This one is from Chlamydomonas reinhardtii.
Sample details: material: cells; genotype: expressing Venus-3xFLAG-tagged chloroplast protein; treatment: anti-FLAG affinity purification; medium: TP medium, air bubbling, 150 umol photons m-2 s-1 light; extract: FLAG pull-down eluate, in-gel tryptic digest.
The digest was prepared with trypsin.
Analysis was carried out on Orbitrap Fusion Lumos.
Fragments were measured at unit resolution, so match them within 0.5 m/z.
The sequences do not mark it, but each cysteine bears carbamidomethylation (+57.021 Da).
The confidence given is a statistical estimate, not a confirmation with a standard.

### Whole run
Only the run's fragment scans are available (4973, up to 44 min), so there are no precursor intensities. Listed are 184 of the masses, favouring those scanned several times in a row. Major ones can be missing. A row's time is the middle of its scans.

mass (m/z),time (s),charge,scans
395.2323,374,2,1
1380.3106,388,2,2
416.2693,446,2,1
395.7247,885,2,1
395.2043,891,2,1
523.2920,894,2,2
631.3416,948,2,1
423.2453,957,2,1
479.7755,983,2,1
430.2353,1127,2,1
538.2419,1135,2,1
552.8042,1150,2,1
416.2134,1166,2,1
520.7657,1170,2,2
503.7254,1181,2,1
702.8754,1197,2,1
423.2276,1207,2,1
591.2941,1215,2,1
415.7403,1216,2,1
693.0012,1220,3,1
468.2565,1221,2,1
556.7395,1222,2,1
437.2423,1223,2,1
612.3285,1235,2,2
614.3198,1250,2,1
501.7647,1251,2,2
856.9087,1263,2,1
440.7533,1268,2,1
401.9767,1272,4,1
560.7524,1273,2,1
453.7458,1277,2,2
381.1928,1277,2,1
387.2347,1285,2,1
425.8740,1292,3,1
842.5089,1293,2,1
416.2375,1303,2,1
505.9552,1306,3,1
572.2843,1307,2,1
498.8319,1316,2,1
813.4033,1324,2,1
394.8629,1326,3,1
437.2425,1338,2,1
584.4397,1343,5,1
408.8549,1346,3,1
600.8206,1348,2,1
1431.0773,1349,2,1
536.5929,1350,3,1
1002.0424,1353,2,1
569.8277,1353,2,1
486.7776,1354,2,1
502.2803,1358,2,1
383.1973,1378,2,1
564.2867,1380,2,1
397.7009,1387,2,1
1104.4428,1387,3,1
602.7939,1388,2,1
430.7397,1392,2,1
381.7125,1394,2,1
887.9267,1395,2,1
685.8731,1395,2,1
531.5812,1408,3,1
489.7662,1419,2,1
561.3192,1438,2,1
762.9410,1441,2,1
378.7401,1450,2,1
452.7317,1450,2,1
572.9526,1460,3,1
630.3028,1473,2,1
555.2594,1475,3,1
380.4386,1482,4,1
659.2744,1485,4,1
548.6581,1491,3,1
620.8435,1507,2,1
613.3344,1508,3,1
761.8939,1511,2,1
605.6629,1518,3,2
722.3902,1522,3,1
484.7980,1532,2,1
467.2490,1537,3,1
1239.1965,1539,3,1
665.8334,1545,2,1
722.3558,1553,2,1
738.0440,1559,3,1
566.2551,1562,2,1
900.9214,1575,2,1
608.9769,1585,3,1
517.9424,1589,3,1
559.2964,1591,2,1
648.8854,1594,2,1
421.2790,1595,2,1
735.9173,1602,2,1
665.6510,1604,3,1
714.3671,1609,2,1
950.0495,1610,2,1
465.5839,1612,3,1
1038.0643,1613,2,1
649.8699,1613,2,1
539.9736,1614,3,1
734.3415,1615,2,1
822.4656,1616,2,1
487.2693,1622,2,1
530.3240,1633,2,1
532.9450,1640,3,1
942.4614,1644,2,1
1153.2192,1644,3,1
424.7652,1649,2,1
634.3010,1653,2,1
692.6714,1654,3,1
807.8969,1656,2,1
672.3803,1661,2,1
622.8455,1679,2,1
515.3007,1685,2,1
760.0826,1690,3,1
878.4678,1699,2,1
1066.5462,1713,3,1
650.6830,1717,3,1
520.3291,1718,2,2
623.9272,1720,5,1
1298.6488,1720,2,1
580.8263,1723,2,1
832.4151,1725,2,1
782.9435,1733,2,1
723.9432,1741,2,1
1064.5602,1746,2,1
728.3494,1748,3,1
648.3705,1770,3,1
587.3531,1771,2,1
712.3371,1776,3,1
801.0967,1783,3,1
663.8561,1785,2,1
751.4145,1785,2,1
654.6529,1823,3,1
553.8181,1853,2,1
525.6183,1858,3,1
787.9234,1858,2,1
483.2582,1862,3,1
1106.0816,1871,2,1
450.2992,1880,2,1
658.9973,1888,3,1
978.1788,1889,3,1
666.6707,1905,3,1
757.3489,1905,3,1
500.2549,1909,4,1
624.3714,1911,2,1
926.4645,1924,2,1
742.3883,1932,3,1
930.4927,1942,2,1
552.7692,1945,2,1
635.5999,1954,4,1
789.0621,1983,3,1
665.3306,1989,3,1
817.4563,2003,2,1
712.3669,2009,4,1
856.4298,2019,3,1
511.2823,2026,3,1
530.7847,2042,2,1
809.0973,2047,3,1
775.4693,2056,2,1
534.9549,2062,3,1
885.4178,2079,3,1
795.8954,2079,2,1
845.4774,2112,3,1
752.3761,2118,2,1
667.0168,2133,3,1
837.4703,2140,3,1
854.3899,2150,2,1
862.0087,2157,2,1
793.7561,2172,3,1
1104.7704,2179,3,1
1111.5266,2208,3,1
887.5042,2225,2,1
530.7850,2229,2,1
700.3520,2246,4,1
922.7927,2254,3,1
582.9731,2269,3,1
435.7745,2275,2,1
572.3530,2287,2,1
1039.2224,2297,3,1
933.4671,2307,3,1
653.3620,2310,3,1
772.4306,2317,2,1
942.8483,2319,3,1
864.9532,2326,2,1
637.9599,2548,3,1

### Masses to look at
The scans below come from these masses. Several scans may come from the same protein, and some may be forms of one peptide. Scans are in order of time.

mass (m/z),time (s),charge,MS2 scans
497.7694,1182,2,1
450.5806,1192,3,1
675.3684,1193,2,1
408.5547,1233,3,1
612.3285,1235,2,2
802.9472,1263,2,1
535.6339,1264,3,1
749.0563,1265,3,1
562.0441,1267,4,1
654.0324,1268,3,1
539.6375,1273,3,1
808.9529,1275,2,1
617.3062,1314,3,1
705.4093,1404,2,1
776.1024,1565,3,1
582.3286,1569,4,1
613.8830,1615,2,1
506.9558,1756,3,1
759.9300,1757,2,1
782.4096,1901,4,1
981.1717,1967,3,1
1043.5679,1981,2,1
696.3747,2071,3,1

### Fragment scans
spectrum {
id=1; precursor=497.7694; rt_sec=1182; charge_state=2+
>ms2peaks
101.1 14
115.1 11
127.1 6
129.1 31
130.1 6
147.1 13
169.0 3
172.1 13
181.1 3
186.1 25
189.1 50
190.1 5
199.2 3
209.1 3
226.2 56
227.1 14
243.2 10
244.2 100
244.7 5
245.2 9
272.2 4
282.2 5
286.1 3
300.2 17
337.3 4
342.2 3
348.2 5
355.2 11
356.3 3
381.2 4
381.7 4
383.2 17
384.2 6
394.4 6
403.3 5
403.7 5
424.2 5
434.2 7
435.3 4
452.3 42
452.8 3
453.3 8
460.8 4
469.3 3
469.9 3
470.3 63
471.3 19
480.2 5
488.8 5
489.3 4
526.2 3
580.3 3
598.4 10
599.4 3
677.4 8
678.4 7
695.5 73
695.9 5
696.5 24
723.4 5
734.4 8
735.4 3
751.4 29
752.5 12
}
Assignments: 244.2 -> y2, 695.5 -> y6, 470.3 -> y4, 226.2 -> y2-H2O, 452.3 -> y4-H2O, 129.1 -> y1-H2O, 751.4 -> b8, 471.3 -> y4 isotope, 300.2 -> b4, 147.1 -> y1, 172.1 -> b3, 752.5 -> b8 isotope, 355.2 -> y3-H2O, 115.1 -> b2, 598.4 -> y5, 677.4 -> y6-H2O, 734.4 -> b8-NH3, 348.2 -> y6++, 723.4 -> a8, 282.2 -> b4-H2O, 272.2 -> a4, 735.4 -> b8-NH3 isotope, 469.3 -> y9++, 580.3 -> y5-H2O, 599.4 -> y5 isotope
Match: GGGQPKPEPK
Estimated confidence: 0.99
From: Nucleoplasmin-like domain-containing protein (CHLRE_12g551050v5, A0A2K3D658)

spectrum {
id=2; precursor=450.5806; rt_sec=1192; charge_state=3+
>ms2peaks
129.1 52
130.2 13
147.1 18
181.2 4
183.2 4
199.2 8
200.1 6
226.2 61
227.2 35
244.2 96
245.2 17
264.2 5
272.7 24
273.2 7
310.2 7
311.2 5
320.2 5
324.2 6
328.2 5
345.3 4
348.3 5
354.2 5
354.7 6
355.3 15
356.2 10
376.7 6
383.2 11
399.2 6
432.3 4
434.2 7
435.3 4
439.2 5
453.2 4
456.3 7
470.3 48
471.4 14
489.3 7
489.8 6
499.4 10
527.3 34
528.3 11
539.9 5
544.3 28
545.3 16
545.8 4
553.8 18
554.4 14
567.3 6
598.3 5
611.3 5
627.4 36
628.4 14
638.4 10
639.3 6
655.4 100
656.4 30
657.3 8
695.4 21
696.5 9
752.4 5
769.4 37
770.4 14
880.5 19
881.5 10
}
Relative to scan 1, the neutral mass is about 355.20 Da heavier. Shared peaks include scan 1's y1, y2, y5, y6 and y6++. Shifted by that mass: scan 1's b3 to 527.3 (b6 here), b4 to 655.4 (b7 here).
Assignments: 655.4 -> b7, 244.2 -> y2, 226.2 -> y2-H2O, 129.1 -> y1-H2O, 470.3 -> y4 or b5, 527.3 -> b6, 656.4 -> b7 isotope, 695.4 -> y6, 880.5 -> y8 or b9, 553.8 -> b11++, 147.1 -> y1, 355.3 -> y3-H2O, 528.3 -> b6 isotope, 696.5 -> y6 isotope, 376.7 -> b8++, 348.3 -> y6++, 598.3 -> y5, 752.4 -> b8, 264.2 -> b6++, 183.2 -> b2-NH3
Match: AQRGGGQPKPEPK
Estimated confidence: 0.99
From: Nucleoplasmin-like domain-containing protein (CHLRE_12g551050v5, A0A2K3D658)

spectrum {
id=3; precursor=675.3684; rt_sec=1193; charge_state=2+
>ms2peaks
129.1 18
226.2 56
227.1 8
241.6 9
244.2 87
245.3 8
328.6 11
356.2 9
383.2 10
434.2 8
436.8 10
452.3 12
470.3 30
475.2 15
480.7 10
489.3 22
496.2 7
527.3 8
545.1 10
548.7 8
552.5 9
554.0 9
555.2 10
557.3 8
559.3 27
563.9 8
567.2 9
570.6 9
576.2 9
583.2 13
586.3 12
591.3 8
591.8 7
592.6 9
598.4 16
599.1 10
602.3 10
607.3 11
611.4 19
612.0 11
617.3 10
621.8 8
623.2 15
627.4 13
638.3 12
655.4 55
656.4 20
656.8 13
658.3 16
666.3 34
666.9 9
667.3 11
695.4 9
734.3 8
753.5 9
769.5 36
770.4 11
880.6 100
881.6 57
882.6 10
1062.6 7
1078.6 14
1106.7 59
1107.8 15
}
Same neutral mass as scan 2, in a different charge state and at about the same time. Recurring here: that scan's b6, b7, b11++, y2, y5 and y6.
Assignments: 880.6 -> y8, 244.2 -> y2, 1106.7 -> b11, 881.6 -> y8 isotope, 226.2 -> y2-H2O, 655.4 -> b7, 666.3 -> prec-H2O++, 470.3 -> y4 or b5, 656.4 -> b7 isotope, 129.1 -> y1-H2O, 598.4 -> y5, 1107.8 -> b11 isotope, 627.4 -> a7, 452.3 -> b5-H2O or y4-H2O, 638.3 -> b7-NH3, 554.0 -> b11++, 356.2 -> b3, 695.4 -> y6, 527.3 -> b6
Match: AQRGGGQPKPEPK
Estimated confidence: 0.99
From: Nucleoplasmin-like domain-containing protein (CHLRE_12g551050v5, A0A2K3D658)

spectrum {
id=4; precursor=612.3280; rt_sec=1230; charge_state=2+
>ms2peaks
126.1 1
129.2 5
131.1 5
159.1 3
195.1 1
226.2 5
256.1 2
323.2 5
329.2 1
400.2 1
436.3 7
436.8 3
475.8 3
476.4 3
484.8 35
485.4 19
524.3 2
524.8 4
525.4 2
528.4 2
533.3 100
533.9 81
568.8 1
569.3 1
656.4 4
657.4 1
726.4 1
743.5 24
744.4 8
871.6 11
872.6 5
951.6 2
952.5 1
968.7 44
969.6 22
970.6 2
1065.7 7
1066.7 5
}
Assignments: 533.3 -> y10++, 968.7 -> y9, 484.8 -> y9++, 743.5 -> y7, 969.6 -> y9 isotope, 871.6 -> y8, 744.4 -> y7 isotope, 1065.7 -> y10, 436.3 -> y8++, 872.6 -> y8 isotope, 131.1 -> a2, 1066.7 -> y10 isotope, 656.4 -> y6, 159.1 -> b2, 475.8 -> y9-H2O++, 524.3 -> y10-H2O++, 528.4 -> y5, 951.6 -> y9-NH3, 329.2 -> y3, 657.4 -> y6 isotope
Match: SAPPKSQQAGPR
Estimated confidence: 0.99
From: Nucleoplasmin-like domain-containing protein (CHLRE_12g551050v5, A0A2K3D658)

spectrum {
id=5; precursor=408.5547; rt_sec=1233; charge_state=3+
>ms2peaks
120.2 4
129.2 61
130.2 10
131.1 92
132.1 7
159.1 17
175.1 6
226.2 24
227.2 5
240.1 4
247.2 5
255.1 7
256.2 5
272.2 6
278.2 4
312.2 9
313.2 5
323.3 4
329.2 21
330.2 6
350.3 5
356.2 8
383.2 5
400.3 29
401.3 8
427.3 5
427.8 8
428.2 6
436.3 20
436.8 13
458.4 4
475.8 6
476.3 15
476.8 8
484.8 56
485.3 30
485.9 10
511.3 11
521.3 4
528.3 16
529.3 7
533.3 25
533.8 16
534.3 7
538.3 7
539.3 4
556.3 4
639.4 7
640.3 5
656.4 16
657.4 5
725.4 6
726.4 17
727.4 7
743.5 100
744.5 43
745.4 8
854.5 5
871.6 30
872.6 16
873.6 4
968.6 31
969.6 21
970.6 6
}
The same neutral mass as scan 4, at another charge and at about the same time. The peaks in common include scan 4's y5, y6, y7, y8, y8++, y9, y9++ and y10++.
Assignments: 743.5 -> y7, 131.1 -> a2, 484.8 -> y9++, 744.5 -> y7 isotope, 968.6 -> y9, 871.6 -> y8, 400.3 -> y4, 533.3 -> y10++, 329.2 -> y3, 969.6 -> y9 isotope, 436.3 -> y8++, 159.1 -> b2, 726.4 -> y7-NH3, 656.4 -> y6, 872.6 -> y8 isotope, 528.3 -> y5, 511.3 -> y5-NH3, 312.2 -> y3-NH3, 476.8 -> b10++, 356.2 -> y10+++, 401.3 -> y4 isotope, 529.3 -> y5 isotope, 727.4 -> y7-NH3 isotope, 639.4 -> y6-NH3, 725.4 -> y7-H2O, 272.2 -> y2, 175.1 -> y1, 854.5 -> y8-NH3, 657.4 -> y6 isotope, 383.2 -> y4-NH3
Match: SAPPKSQQAGPR
Estimated confidence: 0.99
From: Nucleoplasmin-like domain-containing protein (CHLRE_12g551050v5, A0A2K3D658)

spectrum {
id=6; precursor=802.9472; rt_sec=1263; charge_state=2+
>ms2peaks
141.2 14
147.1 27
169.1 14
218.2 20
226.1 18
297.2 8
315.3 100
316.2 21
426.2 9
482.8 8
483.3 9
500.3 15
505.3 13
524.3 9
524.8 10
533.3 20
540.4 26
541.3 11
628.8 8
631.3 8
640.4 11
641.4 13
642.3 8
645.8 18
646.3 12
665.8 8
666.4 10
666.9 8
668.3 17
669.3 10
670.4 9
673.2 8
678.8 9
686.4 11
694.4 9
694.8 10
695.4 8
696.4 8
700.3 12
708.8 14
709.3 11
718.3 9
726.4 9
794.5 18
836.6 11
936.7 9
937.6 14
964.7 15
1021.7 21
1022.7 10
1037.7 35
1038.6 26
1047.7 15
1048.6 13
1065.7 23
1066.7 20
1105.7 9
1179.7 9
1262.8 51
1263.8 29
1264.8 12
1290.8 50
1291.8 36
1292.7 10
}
Assignments: 315.3 -> y3, 1262.8 -> a13, 1290.8 -> b13, 1291.8 -> b13 isotope, 147.1 -> y1, 540.4 -> y5, 1065.7 -> b11, 218.2 -> y2, 668.3 -> b7, 1047.7 -> b11-H2O, 500.3 -> b5, 964.7 -> b10, 937.6 -> y9, 641.4 -> y6, 640.4 -> a7, 836.6 -> b9, 541.3 -> y5 isotope, 1105.7 -> y11, 483.3 -> b5-NH3, 482.8 -> b10++, 297.2 -> y3-H2O
Match: AGSKRPAPAQTPQPAK
Estimated confidence: 0.99
From: Nucleoplasmin-like domain-containing protein (CHLRE_12g551050v5, A0A2K3D658)

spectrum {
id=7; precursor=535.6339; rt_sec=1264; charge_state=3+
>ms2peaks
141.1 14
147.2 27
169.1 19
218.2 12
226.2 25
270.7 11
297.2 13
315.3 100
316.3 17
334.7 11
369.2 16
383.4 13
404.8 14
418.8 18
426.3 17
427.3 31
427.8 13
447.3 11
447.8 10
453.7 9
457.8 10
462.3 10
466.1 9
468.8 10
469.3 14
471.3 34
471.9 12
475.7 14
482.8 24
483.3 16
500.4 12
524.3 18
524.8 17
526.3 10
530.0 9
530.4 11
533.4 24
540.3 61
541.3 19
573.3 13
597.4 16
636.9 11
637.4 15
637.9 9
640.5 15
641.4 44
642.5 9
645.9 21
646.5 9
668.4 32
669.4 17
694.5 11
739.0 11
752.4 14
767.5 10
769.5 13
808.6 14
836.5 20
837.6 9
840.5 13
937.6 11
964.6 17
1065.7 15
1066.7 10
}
The same neutral mass as scan 6, in a different charge state and at about the same time. Recurring here: scan 6's b10++, b11, y1, y2, y3, y5, y6 and y9.
Assignments: 315.3 -> y3, 540.3 -> y5, 641.4 -> y6, 668.4 -> b7, 147.2 -> y1, 533.4 -> b11++, 482.8 -> b10++, 645.9 -> b13++, 836.5 -> b9, 541.3 -> y5 isotope, 418.8 -> b9++, 426.3 -> y4-NH3, 669.4 -> b7 isotope, 964.6 -> b10, 597.4 -> b6, 1065.7 -> b11, 469.3 -> y9++, 752.4 -> y7-NH3, 840.5 -> y8, 297.2 -> y3-H2O, 769.5 -> y7, 383.4 -> b8++, 218.2 -> y2, 500.4 -> b5, 739.0 -> y14++, 334.7 -> b7++, 694.5 -> b14++, 937.6 -> y9, 767.5 -> y15++, 1066.7 -> b11 isotope, 837.6 -> b9 isotope, 530.0 -> prec-H2O+++, 642.5 -> y6 isotope
Match: AGSKRPAPAQTPQPAK
Estimated confidence: 0.99
From: Nucleoplasmin-like domain-containing protein (CHLRE_12g551050v5, A0A2K3D658)

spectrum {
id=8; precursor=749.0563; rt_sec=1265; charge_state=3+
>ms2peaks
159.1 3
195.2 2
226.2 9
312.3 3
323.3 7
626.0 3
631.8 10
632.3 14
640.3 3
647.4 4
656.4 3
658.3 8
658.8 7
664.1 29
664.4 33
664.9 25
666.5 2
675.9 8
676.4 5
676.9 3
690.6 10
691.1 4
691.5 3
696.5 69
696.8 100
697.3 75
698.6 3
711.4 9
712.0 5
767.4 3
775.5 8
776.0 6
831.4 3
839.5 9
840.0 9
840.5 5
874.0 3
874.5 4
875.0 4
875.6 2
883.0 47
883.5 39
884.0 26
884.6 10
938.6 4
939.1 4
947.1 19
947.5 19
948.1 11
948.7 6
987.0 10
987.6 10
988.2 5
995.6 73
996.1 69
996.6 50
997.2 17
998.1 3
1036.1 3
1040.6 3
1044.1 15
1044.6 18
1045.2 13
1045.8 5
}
Relative to scan 5, the neutral mass is about 1021.50 Da heavier. Shared peaks include scan 5's b2 and y6. Moved by the same mass, divided by the ion's charge: that scan's b10++ to 987.6 (b19++ here), y8++ to 947.1 (y17++ here), y9++ to 995.6 (y18++ here), y10++ to 1044.1 (y19++ here), y10+++ to 696.8 (y19+++ here).
Assignments: 696.8 -> y19+++, 995.6 -> y18++, 883.0 -> y16++, 664.4 -> y18+++, 947.1 -> y17++, 1044.1 -> y19++, 987.6 -> b19++, 631.8 -> y17+++, 839.5 -> y15++, 711.4 -> y13++, 775.5 -> y14++, 675.9 -> y12++, 647.4 -> y11++, 159.1 -> b2, 1040.6 -> y9, 1036.1 -> b20++, 656.4 -> y6, 312.3 -> y3-NH3
Match: SAPPKSQQAGPRQQQQQAGPR
Estimated confidence: 0.99
From: Nucleoplasmin-like domain-containing protein (CHLRE_12g551050v5, A0A2K3D658)

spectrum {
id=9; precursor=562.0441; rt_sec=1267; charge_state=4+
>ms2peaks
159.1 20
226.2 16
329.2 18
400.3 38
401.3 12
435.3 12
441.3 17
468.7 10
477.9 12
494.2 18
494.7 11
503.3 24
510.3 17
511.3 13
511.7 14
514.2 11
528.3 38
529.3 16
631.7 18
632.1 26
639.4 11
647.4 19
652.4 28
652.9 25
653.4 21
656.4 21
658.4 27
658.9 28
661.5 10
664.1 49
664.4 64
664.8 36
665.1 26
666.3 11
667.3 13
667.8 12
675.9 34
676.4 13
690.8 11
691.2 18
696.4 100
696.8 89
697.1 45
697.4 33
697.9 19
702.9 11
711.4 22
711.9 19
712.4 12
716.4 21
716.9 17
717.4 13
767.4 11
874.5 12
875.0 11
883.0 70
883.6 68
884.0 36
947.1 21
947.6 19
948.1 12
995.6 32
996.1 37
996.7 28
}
Same neutral mass as scan 8, at another charge and at about the same time. Recurring here: scan 8's y11++, y12++, y13++, y16++, y17++, y18++, y18+++ and y19+++.
Assignments: 696.4 -> b7, 696.8 -> y19+++, 883.0 -> y16++, 664.4 -> y18+++, 528.3 -> y5, 400.3 -> y4, 675.9 -> y12++, 995.6 -> y18++, 711.4 -> y13++, 947.1 -> y17++, 656.4 -> y6, 159.1 -> b2, 647.4 -> y11++, 329.2 -> y3, 510.3 -> y5-H2O, 529.3 -> y5 isotope, 401.3 -> y4 isotope
Match: SAPPKSQQAGPRQQQQQAGPR
Estimated confidence: 0.99
From: Nucleoplasmin-like domain-containing protein (CHLRE_12g551050v5, A0A2K3D658)

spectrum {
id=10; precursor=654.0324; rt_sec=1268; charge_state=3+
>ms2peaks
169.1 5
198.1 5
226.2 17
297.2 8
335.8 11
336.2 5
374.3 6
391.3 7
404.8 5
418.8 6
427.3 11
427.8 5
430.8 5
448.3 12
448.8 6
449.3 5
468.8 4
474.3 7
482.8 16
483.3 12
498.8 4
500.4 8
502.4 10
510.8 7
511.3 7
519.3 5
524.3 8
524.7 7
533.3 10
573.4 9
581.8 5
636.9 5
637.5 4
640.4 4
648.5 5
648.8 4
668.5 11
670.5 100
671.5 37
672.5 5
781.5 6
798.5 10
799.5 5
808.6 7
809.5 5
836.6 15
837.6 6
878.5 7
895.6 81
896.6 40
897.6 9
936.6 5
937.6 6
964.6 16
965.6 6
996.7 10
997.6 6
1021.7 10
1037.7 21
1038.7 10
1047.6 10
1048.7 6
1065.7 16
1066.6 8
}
Compared with scan 7, the neutral mass is about 355.20 Da heavier. Recurring here: that scan's b5, b7, b9, b9++, b10, b10++, b11 and b11++. Moved by the same mass: scan 7's y1 to 502.4 (y4 here), y2 to 573.4 (y5 here), y3 to 670.5 (y6 here), y5 to 895.6 (y8 here), y6 to 996.7 (y9 here).
Assignments: 670.5 -> y6, 895.6 -> y8, 896.6 -> y8 isotope, 671.5 -> y6 isotope, 482.8 -> b10++, 1065.7 -> b11, 964.6 -> b10, 836.6 -> b9, 448.3 -> y8++, 668.5 -> b7, 335.8 -> y6++, 502.4 -> y4, 996.7 -> y9, 798.5 -> y7, 533.3 -> b11++, 1047.6 -> b11-H2O, 573.4 -> y5, 500.4 -> b5, 1066.6 -> b11 isotope, 878.5 -> y8-NH3, 837.6 -> b9 isotope, 781.5 -> y7-NH3, 418.8 -> b9++, 965.6 -> b10 isotope, 997.6 -> y9 isotope, 374.3 -> y3, 198.1 -> b3-H2O, 799.5 -> y7 isotope, 498.8 -> y9++
Match: AGSKRPAPAQTPQPAKAQR
Estimated confidence: 0.99
From: Nucleoplasmin-like domain-containing protein (CHLRE_12g551050v5, A0A2K3D658)

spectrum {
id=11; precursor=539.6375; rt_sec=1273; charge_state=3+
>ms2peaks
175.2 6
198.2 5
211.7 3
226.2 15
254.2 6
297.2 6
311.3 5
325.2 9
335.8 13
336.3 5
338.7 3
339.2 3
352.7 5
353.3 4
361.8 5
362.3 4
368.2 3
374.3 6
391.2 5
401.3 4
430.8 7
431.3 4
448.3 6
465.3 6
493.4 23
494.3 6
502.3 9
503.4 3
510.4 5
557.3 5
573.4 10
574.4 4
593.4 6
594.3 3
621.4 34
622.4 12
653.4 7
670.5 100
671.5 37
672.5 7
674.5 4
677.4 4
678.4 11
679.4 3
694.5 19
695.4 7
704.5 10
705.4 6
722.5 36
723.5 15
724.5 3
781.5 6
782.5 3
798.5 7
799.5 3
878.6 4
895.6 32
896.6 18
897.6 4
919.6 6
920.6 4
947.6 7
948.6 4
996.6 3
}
Relative to scan 10, this peptide measures about 343.18 Da lighter. Recurring here: scan 10's y4, y5, y6, y6++, y7, y8, y8++ and y9. Shifted by that mass, divided by the ion's charge: that scan's b7 to 325.2 (b3 here), b9 to 493.4 (b5 here), b10 to 621.4 (b6 here), b10++ to 311.3 (b6++ here), b11 to 722.5 (b7 here).
Assignments: 670.5 -> y6, 671.5 -> y6 isotope, 722.5 -> b7, 621.4 -> b6, 895.6 -> y8, 493.4 -> b5, 694.5 -> a7, 896.6 -> y8 isotope, 226.2 -> a2, 723.5 -> b7 isotope, 335.8 -> y6++, 704.5 -> b7-H2O, 573.4 -> y5, 325.2 -> b3, 502.3 -> y4, 653.4 -> y6-NH3, 798.5 -> y7, 947.6 -> b9, 448.3 -> y8++, 175.2 -> y1, 374.3 -> y3, 254.2 -> b2, 494.3 -> b5 isotope, 297.2 -> a3, 361.8 -> b7++, 311.3 -> b6++, 948.6 -> b9 isotope, 574.4 -> y5 isotope, 799.5 -> y7 isotope, 503.4 -> y4 isotope, 211.7 -> b4++, 996.6 -> y9
Match: RPAPAQTPQPAKAQR
Estimated confidence: 0.99
From: Nucleoplasmin-like domain-containing protein (CHLRE_12g551050v5, A0A2K3D658)

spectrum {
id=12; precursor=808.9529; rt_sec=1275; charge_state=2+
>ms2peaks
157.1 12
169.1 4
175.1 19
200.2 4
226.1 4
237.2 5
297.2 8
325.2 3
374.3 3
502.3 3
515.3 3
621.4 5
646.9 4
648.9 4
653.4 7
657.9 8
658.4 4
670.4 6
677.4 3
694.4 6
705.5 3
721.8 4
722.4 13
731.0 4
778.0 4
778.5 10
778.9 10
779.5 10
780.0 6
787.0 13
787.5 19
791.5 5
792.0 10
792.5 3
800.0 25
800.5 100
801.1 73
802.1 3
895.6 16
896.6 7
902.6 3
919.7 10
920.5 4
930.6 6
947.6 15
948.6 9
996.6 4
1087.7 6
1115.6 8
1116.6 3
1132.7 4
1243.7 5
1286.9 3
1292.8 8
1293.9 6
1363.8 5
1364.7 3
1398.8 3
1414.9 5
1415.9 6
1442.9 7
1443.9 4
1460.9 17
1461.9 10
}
Same neutral mass as scan 11, in a different charge state and at about the same time. Shared peaks include scan 11's b7, b9, y1, y3, y4, y6, y8 and y9.
Assignments: 800.0 -> prec-H2O++, 175.1 -> y1, 1460.9 -> y14, 895.6 -> y8, 947.6 -> b9, 722.4 -> b7, 157.1 -> y1-H2O, 1461.9 -> y14 isotope, 919.7 -> a9, 948.6 -> b9 isotope, 297.2 -> a3, 1292.8 -> y12, 657.9 -> b13++, 1115.6 -> b11, 896.6 -> y8 isotope, 653.4 -> y6-NH3, 670.4 -> y6, 930.6 -> b9-NH3, 1087.7 -> a11, 1293.9 -> y12 isotope, 621.4 -> b6, 1363.8 -> y13, 1243.7 -> b12, 791.5 -> a8, 1414.9 -> a14, 237.2 -> b2-NH3, 996.6 -> y9, 731.0 -> y14++, 646.9 -> y12++, 1116.6 -> b11 isotope, 374.3 -> y3, 1286.9 -> a13, 705.5 -> b7-NH3, 325.2 -> b3, 502.3 -> y4, 1364.7 -> y13 isotope
Match: RPAPAQTPQPAKAQR
Estimated confidence: 0.99
From: Nucleoplasmin-like domain-containing protein (CHLRE_12g551050v5, A0A2K3D658)

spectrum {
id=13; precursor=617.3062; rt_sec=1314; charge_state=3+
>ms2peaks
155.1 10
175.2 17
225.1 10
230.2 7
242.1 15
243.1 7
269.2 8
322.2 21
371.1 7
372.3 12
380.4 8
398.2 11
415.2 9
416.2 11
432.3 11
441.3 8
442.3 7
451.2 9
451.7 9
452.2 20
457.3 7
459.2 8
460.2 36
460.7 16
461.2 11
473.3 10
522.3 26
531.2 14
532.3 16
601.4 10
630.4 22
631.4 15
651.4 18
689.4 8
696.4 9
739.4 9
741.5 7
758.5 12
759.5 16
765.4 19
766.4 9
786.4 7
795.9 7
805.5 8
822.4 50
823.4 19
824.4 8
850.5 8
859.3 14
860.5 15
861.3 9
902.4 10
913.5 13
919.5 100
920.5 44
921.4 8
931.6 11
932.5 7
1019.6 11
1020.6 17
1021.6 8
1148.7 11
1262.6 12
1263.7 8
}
Assignments: 919.5 -> y8, 822.4 -> y7, 920.5 -> y8 isotope, 460.2 -> y13+++ or y8++, 522.3 -> y4, 630.4 -> a7, 322.2 -> y2, 765.4 -> y6, 823.4 -> y7 isotope, 651.4 -> y5, 175.2 -> y1, 1020.6 -> y9, 759.5 -> b8, 913.5 -> b10-H2O, 372.3 -> b4, 931.6 -> b10, 416.2 -> b9++, 225.1 -> b3-H2O, 473.3 -> b5, 601.4 -> b6, 766.4 -> y6 isotope, 451.2 -> y3, 380.4 -> b8++, 689.4 -> y13++, 805.5 -> y7-NH3, 1021.6 -> y9 isotope, 932.5 -> b10 isotope, 457.3 -> b10-H2O++, 741.5 -> b8-H2O
Match: GGKETKGTATPGNEAEFR
Estimated confidence: 0.99
From: Nucleoplasmin-like domain-containing protein (CHLRE_12g551050v5, A0A2K3D658)

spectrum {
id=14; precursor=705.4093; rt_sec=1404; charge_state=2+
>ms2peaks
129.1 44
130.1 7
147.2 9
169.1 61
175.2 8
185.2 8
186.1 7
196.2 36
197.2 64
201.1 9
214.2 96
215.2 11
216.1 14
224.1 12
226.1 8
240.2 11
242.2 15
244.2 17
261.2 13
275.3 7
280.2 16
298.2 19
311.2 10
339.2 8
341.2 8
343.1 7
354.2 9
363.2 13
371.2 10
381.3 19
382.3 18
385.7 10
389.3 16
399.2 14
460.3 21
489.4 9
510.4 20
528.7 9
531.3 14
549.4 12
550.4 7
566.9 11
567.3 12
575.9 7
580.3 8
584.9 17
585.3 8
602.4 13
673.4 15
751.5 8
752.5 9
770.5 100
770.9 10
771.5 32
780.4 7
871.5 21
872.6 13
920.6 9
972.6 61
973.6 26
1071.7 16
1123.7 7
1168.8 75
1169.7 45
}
Assignments: 770.5 -> y9, 214.2 -> a2, 1168.8 -> y13, 972.6 -> y11, 1169.7 -> y13 isotope, 129.1 -> y1-H2O, 973.6 -> y11 isotope, 460.3 -> y5, 871.5 -> y10, 244.2 -> y3-NH3, 584.9 -> y13++, 389.3 -> y4, 1071.7 -> y12, 242.2 -> b2, 673.4 -> y8, 531.3 -> y6, 872.6 -> y10 isotope, 261.2 -> y3, 602.4 -> y7, 224.1 -> b2-H2O, 311.2 -> a3, 371.2 -> y4-H2O, 385.7 -> y9++, 752.5 -> y9-H2O, 147.2 -> y1, 339.2 -> b3, 585.3 -> y7-NH3
Match: QIPVTTPAAAAKGGK
Estimated confidence: 0.99
From: Nucleoplasmin-like domain-containing protein (CHLRE_12g551050v5, A0A2K3D658)

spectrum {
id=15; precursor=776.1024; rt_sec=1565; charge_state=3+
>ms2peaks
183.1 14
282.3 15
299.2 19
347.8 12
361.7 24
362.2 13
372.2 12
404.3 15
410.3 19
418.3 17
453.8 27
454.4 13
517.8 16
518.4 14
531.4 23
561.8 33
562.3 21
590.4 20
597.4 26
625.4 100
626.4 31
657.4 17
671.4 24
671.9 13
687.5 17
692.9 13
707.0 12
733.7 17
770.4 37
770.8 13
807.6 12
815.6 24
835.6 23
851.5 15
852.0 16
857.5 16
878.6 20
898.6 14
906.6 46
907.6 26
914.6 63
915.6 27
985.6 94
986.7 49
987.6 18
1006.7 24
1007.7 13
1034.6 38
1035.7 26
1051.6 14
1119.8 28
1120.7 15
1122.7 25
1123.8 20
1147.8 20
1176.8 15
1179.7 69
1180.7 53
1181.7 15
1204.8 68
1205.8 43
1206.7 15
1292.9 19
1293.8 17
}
Assignments: 625.4 -> b6, 985.6 -> y9, 1179.7 -> y11, 1204.8 -> b12, 914.6 -> y8, 1180.7 -> y11 isotope, 986.7 -> y9 isotope, 906.6 -> b9, 1205.8 -> b12 isotope, 1034.6 -> b10, 770.4 -> prec-H2O+++, 561.8 -> y10++, 626.4 -> b6 isotope, 453.8 -> b9++, 915.6 -> y8 isotope, 597.4 -> a6, 1035.7 -> b10 isotope, 907.6 -> b9 isotope, 1122.7 -> y10, 815.6 -> y7, 671.4 -> b13++, 1006.7 -> a10, 361.7 -> b7++, 531.4 -> y5, 835.6 -> b8, 878.6 -> a9, 1147.8 -> b11, 590.4 -> y11++, 1123.8 -> y10 isotope, 1292.9 -> y12, 1293.8 -> y12 isotope, 418.3 -> b8++, 687.5 -> y6, 517.8 -> b10++, 851.5 -> y16++, 898.6 -> b17++, 707.0 -> b14++, 372.2 -> b3, 807.6 -> a8
Match: SQRGPVPLAQLGHAVQRPVGMK
Estimated confidence: 0.99
From: Nucleoplasmin-like domain-containing protein (CHLRE_12g551050v5, A0A2K3D658)

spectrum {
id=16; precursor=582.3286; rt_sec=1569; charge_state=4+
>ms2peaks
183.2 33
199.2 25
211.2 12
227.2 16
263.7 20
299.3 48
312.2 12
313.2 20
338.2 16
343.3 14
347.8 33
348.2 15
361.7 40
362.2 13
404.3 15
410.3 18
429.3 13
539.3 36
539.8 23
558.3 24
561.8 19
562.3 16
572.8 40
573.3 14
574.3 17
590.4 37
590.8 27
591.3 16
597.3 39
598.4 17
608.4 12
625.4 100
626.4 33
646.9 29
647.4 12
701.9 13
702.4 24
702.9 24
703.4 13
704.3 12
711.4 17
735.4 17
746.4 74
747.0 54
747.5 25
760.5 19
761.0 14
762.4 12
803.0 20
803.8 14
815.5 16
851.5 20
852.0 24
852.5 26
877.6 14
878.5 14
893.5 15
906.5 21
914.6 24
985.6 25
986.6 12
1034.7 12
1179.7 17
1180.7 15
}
Same neutral mass as scan 15, in a different charge state and at about the same time. The peaks in common include scan 15's b10, y7, y8, y9, y10++, y11, y11++ and y16++.
Assignments: 625.4 -> b6, 746.4 -> y14++, 361.7 -> b7++, 590.4 -> y11++, 626.4 -> b6 isotope, 646.9 -> y12++, 985.6 -> y9, 914.6 -> y8, 906.5 -> b9, 803.0 -> y15++, 263.7 -> b5++, 313.2 -> b6++, 851.5 -> y16++, 561.8 -> y10++, 711.4 -> y13++, 574.3 -> b11++, 1179.7 -> y11, 815.5 -> y7, 1180.7 -> y11 isotope, 429.3 -> b4, 1034.7 -> b10, 608.4 -> b6-NH3, 986.6 -> y9 isotope
Match: SQRGPVPLAQLGHAVQRPVGMK
Estimated confidence: 0.99
From: Nucleoplasmin-like domain-containing protein (CHLRE_12g551050v5, A0A2K3D658)

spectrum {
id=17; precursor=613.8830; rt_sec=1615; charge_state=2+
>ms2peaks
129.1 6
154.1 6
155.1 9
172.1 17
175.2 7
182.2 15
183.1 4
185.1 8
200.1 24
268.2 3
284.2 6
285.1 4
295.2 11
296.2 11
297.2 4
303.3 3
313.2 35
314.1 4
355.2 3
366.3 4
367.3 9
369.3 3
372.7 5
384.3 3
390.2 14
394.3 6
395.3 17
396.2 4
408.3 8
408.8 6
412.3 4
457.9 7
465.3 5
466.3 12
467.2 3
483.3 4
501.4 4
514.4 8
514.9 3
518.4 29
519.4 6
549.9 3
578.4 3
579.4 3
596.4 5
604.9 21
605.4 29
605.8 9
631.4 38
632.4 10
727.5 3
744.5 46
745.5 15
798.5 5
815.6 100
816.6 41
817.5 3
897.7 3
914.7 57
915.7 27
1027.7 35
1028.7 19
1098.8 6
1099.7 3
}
Assignments: 815.6 -> y7, 914.7 -> y8, 744.5 -> y6, 816.6 -> y7 isotope, 631.4 -> y5, 313.2 -> b3, 1027.7 -> y9, 518.4 -> y4, 915.7 -> y8 isotope, 200.1 -> b2, 604.9 -> prec-H2O++, 1028.7 -> y9 isotope, 395.3 -> b4-NH3, 172.1 -> a2, 745.5 -> y6 isotope, 182.2 -> b2-H2O, 390.2 -> y3, 466.3 -> b5-NH3, 295.2 -> b3-H2O, 632.4 -> y5 isotope, 408.3 -> y7++, 514.4 -> y9++, 457.9 -> y8++, 175.2 -> y1, 1098.8 -> y10, 394.3 -> b4-H2O, 519.4 -> y4 isotope, 798.5 -> y7-NH3, 465.3 -> b5-H2O, 596.4 -> b6, 412.3 -> b4, 501.4 -> y4-NH3, 396.2 -> b4-NH3 isotope, 483.3 -> b5, 303.3 -> y2, 384.3 -> a4, 549.9 -> y10++, 579.4 -> b6-NH3, 1099.7 -> y10 isotope, 467.2 -> b5-NH3 isotope, 897.7 -> y8-NH3, 727.5 -> y6-NH3, 578.4 -> b6-H2O
Match: QALVALLKSQR
Estimated confidence: 0.99
From: Nucleoplasmin-like domain-containing protein (CHLRE_12g551050v5, A0A2K3D658)

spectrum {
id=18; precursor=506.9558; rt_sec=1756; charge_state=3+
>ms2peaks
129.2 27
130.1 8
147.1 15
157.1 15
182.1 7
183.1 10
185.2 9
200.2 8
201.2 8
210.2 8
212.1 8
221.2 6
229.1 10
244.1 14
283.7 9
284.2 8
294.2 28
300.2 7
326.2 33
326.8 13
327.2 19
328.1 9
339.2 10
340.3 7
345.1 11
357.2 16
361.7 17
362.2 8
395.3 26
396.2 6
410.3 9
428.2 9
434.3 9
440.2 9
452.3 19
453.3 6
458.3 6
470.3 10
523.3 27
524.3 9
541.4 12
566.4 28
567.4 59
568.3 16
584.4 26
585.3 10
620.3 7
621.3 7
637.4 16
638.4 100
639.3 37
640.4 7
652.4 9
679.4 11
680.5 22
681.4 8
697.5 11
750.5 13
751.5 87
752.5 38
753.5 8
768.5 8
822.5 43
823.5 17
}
Assignments: 638.4 -> y5, 751.5 -> y6, 567.4 -> b5-NH3, 822.5 -> y7, 752.5 -> y6 isotope, 639.3 -> y5 isotope, 294.2 -> y2, 566.4 -> b5-H2O, 129.2 -> y1-H2O, 523.3 -> y4, 584.4 -> b5, 395.3 -> y3, 823.5 -> y7 isotope, 568.3 -> b5-NH3 isotope, 147.1 -> y1, 750.5 -> b7-H2O, 679.4 -> b6-H2O, 697.5 -> b6, 339.2 -> b3-NH3, 585.3 -> b5 isotope, 524.3 -> y4 isotope, 200.2 -> a2, 768.5 -> b7, 210.2 -> b2-H2O, 620.3 -> y5-H2O, 396.2 -> y3 isotope
Match: QVKLDIALDQTFK
Estimated confidence: 0.99
From: Nucleoplasmin-like domain-containing protein (CHLRE_12g551050v5, A0A2K3D658)

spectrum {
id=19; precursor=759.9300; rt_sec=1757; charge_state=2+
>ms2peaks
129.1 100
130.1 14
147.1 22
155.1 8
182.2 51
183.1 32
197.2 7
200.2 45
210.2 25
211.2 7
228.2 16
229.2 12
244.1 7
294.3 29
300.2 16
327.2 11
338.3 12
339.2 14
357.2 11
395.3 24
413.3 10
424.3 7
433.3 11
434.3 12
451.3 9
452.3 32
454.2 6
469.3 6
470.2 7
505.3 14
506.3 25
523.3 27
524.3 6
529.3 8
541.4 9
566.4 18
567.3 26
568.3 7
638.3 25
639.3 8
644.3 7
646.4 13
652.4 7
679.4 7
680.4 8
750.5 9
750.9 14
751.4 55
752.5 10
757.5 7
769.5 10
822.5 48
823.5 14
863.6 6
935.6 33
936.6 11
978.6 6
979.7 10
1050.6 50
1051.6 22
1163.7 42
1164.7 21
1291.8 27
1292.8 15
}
The same neutral mass as scan 18, in a different charge state and at about the same time. Shared peaks include that scan's y1, y2, y3, y4, y5, y6 and y7.
Assignments: 129.1 -> y1-H2O, 751.4 -> y6, 1050.6 -> y9, 822.5 -> y7, 200.2 -> a2, 1163.7 -> y10, 935.6 -> y8, 452.3 -> b4-NH3, 294.3 -> y2, 523.3 -> y4, 1291.8 -> y11, 567.3 -> b5-NH3, 210.2 -> b2-H2O, 638.3 -> y5, 506.3 -> y4-NH3, 395.3 -> y3, 1051.6 -> y9 isotope, 147.1 -> y1, 1164.7 -> y10 isotope, 566.4 -> b5-H2O, 228.2 -> b2, 1292.8 -> y11 isotope, 750.9 -> prec-H2O++, 823.5 -> y7 isotope, 339.2 -> b3-NH3, 505.3 -> y4-H2O, 646.4 -> y11++, 338.3 -> b3-H2O, 936.6 -> y8 isotope, 752.5 -> y6 isotope, 979.7 -> b9-NH3, 451.3 -> b4-H2O, 750.5 -> b7-H2O, 639.3 -> y5 isotope, 680.4 -> b6-NH3, 568.3 -> b5-NH3 isotope, 679.4 -> b6-H2O, 469.3 -> b4, 524.3 -> y4 isotope, 978.6 -> b9-H2O, 863.6 -> b8-H2O
Match: QVKLDIALDQTFK
Estimated confidence: 0.99
From: Nucleoplasmin-like domain-containing protein (CHLRE_12g551050v5, A0A2K3D658)

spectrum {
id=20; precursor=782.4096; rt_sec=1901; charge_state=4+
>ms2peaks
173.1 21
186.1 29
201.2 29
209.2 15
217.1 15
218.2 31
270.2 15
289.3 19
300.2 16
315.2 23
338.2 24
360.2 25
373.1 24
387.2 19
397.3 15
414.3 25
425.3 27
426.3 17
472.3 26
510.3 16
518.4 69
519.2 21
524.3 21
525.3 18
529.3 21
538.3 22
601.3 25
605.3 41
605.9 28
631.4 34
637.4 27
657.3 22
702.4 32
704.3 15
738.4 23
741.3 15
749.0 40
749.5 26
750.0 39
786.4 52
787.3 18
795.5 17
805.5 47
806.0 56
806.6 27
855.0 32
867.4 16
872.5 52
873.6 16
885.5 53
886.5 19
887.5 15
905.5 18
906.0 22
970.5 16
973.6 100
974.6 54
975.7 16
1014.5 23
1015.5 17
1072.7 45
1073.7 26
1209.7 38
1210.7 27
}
Assignments: 973.6 -> y11, 518.4 -> y6, 974.6 -> y11 isotope, 885.5 -> b8, 872.5 -> y10, 786.4 -> b7, 805.5 -> y17++, 1072.7 -> y12, 605.3 -> y13++, 749.0 -> y16++, 1209.7 -> y13, 631.4 -> y7, 855.0 -> y18++, 702.4 -> y8, 218.2 -> y2, 186.1 -> b2, 1210.7 -> y13 isotope, 1073.7 -> y12 isotope, 414.3 -> b4, 360.2 -> y4, 315.2 -> b3, 1014.5 -> b9, 657.3 -> b6, 519.2 -> y6 isotope, 529.3 -> b5, 289.3 -> y3, 886.5 -> b8 isotope, 787.3 -> b7 isotope, 905.5 -> y19++ or y27+++, 1015.5 -> b9 isotope, 867.4 -> b8-H2O, 970.5 -> y20++ or b29+++, 873.6 -> y10 isotope, 397.3 -> b4-NH3
Match: GKEVDQEVESSETVLSSIHVTGLALGTAAAK
Estimated confidence: 0.99
From: Nucleoplasmin-like domain-containing protein (CHLRE_12g551050v5, A0A2K3D658)

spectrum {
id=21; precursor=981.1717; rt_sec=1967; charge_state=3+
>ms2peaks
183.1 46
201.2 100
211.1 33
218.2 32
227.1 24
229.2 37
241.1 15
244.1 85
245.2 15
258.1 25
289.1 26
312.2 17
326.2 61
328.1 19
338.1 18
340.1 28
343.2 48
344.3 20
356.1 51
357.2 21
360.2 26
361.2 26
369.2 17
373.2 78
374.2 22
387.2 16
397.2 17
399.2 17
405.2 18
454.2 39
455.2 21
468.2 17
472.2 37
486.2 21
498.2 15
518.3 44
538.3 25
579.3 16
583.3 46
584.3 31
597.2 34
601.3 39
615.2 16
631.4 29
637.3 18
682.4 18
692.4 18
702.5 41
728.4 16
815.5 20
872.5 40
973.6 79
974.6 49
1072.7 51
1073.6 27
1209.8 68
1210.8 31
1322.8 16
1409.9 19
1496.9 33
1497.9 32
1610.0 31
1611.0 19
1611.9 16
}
Compared with scan 20, the neutral mass is about 185.12 Da lighter. Recurring here: scan 20's y4, y6, y7, y8, y10, y11, y12 and y13. Moved by the same mass: that scan's b4 to 229.2 (b2 here), b6 to 472.2 (b4 here), b7 to 601.3 (b5 here).
Assignments: 201.2 -> a2, 973.6 -> y11, 1209.8 -> y13, 326.2 -> b3-H2O, 1072.7 -> y12, 974.6 -> y11 isotope, 343.2 -> y4-NH3, 583.3 -> b5-H2O, 518.3 -> y6, 702.5 -> y8, 872.5 -> y10, 454.2 -> b4-H2O, 601.3 -> b5, 472.2 -> b4, 229.2 -> b2, 211.1 -> b2-H2O, 1496.9 -> y16, 218.2 -> y2, 1497.9 -> y16 isotope, 1610.0 -> y17, 1210.8 -> y13 isotope, 631.4 -> y7, 1073.6 -> y12 isotope, 289.1 -> y3, 360.2 -> y4, 815.5 -> y9, 1409.9 -> y15, 1611.0 -> y17 isotope, 682.4 -> b6-H2O, 1322.8 -> y14
Match: EVDQEVESSETVLSSIHVTGLALGTAAAK
Estimated confidence: 0.99
From: Nucleoplasmin-like domain-containing protein (CHLRE_12g551050v5, A0A2K3D658)

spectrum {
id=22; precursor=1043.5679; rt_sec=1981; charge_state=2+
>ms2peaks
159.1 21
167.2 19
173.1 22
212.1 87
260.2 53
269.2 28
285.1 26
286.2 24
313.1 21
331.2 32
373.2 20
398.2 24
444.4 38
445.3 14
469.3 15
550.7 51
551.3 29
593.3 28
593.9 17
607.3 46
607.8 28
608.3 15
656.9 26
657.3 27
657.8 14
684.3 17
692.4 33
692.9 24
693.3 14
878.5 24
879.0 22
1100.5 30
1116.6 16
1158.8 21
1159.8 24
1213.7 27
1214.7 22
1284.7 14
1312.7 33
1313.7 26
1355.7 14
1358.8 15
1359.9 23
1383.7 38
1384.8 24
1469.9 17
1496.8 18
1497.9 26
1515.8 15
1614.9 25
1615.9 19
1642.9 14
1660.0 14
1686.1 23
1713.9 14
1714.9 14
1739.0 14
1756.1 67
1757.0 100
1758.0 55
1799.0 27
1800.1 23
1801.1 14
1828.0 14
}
Assignments: 212.1 -> b3-H2O, 1756.1 -> y16, 260.2 -> y2, 444.4 -> y4, 331.2 -> b4, 1799.0 -> a18, 1213.7 -> b12-H2O, 1614.9 -> a16, 878.5 -> y16++, 1214.7 -> b12-H2O isotope, 1158.8 -> y10, 313.1 -> b4-H2O, 159.1 -> b2, 373.2 -> y3, 1469.9 -> y13-H2O, 1515.8 -> a15, 1358.8 -> y12, 445.3 -> y4 isotope, 1714.9 -> b17 isotope, 1739.0 -> y16-NH3, 1642.9 -> b16, 1713.9 -> b17
Match: GTATPGNEAEFRQALVALLK
Estimated confidence: 0.90
From: Nucleoplasmin-like domain-containing protein (CHLRE_12g551050v5, A0A2K3D658)

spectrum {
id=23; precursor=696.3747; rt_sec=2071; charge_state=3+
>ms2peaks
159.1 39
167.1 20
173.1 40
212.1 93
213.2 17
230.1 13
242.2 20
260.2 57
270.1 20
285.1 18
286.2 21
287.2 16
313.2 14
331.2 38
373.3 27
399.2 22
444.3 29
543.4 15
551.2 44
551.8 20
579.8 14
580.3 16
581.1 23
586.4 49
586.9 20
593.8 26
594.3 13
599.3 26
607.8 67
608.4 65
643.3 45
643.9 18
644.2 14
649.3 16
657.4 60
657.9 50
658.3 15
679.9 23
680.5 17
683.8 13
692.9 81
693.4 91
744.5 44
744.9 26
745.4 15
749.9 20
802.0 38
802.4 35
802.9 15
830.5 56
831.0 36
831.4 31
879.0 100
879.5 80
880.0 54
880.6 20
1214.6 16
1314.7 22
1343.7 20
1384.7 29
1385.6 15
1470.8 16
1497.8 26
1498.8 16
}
Relative to scan 22, the neutral mass is about 0.98 Da heavier. The peaks in common include that scan's b2, b4, y2, y3 and y4.
Assignments: 879.0 -> y16++, 212.1 -> b3-H2O, 607.8 -> b12-H2O++, 260.2 -> y2, 830.5 -> y15++, 586.4 -> y16+++, 744.5 -> y13++, 159.1 -> b2, 331.2 -> b4, 802.0 -> y14++, 444.3 -> y4, 373.3 -> y3, 679.9 -> y12++, 242.2 -> y2-H2O, 643.9 -> y18+++, 1214.6 -> b12-H2O, 580.3 -> y10++, 543.4 -> y5, 313.2 -> b4-H2O, 230.1 -> b3
Match: GTATPGN[Deamidated]EAEFRQALVALLK
Estimated confidence: 0.70
Could also be: GTATPGNEAEFRQ[Deamidated]ALVALLK [0.20]
Too few site-determining ions to place the modification firmly.
From: Nucleoplasmin-like domain-containing protein (CHLRE_12g551050v5, A0A2K3D658)

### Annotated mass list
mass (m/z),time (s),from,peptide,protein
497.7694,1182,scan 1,GGGQPKPEPK,Nucleoplasmin-like domain-containing protein (A0A2K3D658)
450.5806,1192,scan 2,AQRGGGQPKPEPK,Nucleoplasmin-like domain-containing protein (A0A2K3D658)
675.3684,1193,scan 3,AQRGGGQPKPEPK,Nucleoplasmin-like domain-containing protein (A0A2K3D658)
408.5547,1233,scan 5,SAPPKSQQAGPR,Nucleoplasmin-like domain-containing protein (A0A2K3D658)
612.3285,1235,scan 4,SAPPKSQQAGPR,Nucleoplasmin-like domain-containing protein (A0A2K3D658)
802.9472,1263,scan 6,AGSKRPAPAQTPQPAK,Nucleoplasmin-like domain-containing protein (A0A2K3D658)
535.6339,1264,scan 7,AGSKRPAPAQTPQPAK,Nucleoplasmin-like domain-containing protein (A0A2K3D658)
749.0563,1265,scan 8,SAPPKSQQAGPRQQQQQAGPR,Nucleoplasmin-like domain-containing protein (A0A2K3D658)
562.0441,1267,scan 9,SAPPKSQQAGPRQQQQQAGPR,Nucleoplasmin-like domain-containing protein (A0A2K3D658)
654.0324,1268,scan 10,AGSKRPAPAQTPQPAKAQR,Nucleoplasmin-like domain-containing protein (A0A2K3D658)
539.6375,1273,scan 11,RPAPAQTPQPAKAQR,Nucleoplasmin-like domain-containing protein (A0A2K3D658)
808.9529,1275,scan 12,RPAPAQTPQPAKAQR,Nucleoplasmin-like domain-containing protein (A0A2K3D658)
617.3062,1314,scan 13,GGKETKGTATPGNEAEFR,Nucleoplasmin-like domain-containing protein (A0A2K3D658)
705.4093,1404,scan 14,QIPVTTPAAAAKGGK,Nucleoplasmin-like domain-containing protein (A0A2K3D658)
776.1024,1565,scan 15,SQRGPVPLAQLGHAVQRPVGMK,Nucleoplasmin-like domain-containing protein (A0A2K3D658)
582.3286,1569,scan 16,SQRGPVPLAQLGHAVQRPVGMK,Nucleoplasmin-like domain-containing protein (A0A2K3D658)
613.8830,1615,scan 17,QALVALLKSQR,Nucleoplasmin-like domain-containing protein (A0A2K3D658)
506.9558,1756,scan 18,QVKLDIALDQTFK,Nucleoplasmin-like domain-containing protein (A0A2K3D658)
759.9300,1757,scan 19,QVKLDIALDQTFK,Nucleoplasmin-like domain-containing protein (A0A2K3D658)
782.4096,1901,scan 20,GKEVDQEVESSETVLSSIHVTGLALGTAAAK,Nucleoplasmin-like domain-containing protein (A0A2K3D658)
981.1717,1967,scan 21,EVDQEVESSETVLSSIHVTGLALGTAAAK,Nucleoplasmin-like domain-containing protein (A0A2K3D658)
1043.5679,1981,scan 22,GTATPGNEAEFRQALVALLK,Nucleoplasmin-like domain-containing protein (A0A2K3D658)
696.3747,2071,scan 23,GTATPGN[Deamidated]EAEFRQALVALLK (site uncertain),Nucleoplasmin-like domain-containing protein (A0A2K3D658)

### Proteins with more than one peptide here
- Scans 1, 2, 3, 4, 5, 6, 7, 8, 9, 10, 11, 12, 13, 14, 15, 16, 17, 18, 19, 20, 21, 22 and 23: 15 peptides of Nucleoplasmin-like domain-containing protein (CHLRE_12g551050v5, A0A2K3D658). These scans cover residues 12-42, 68-80 and 238-347 of its 382 residues.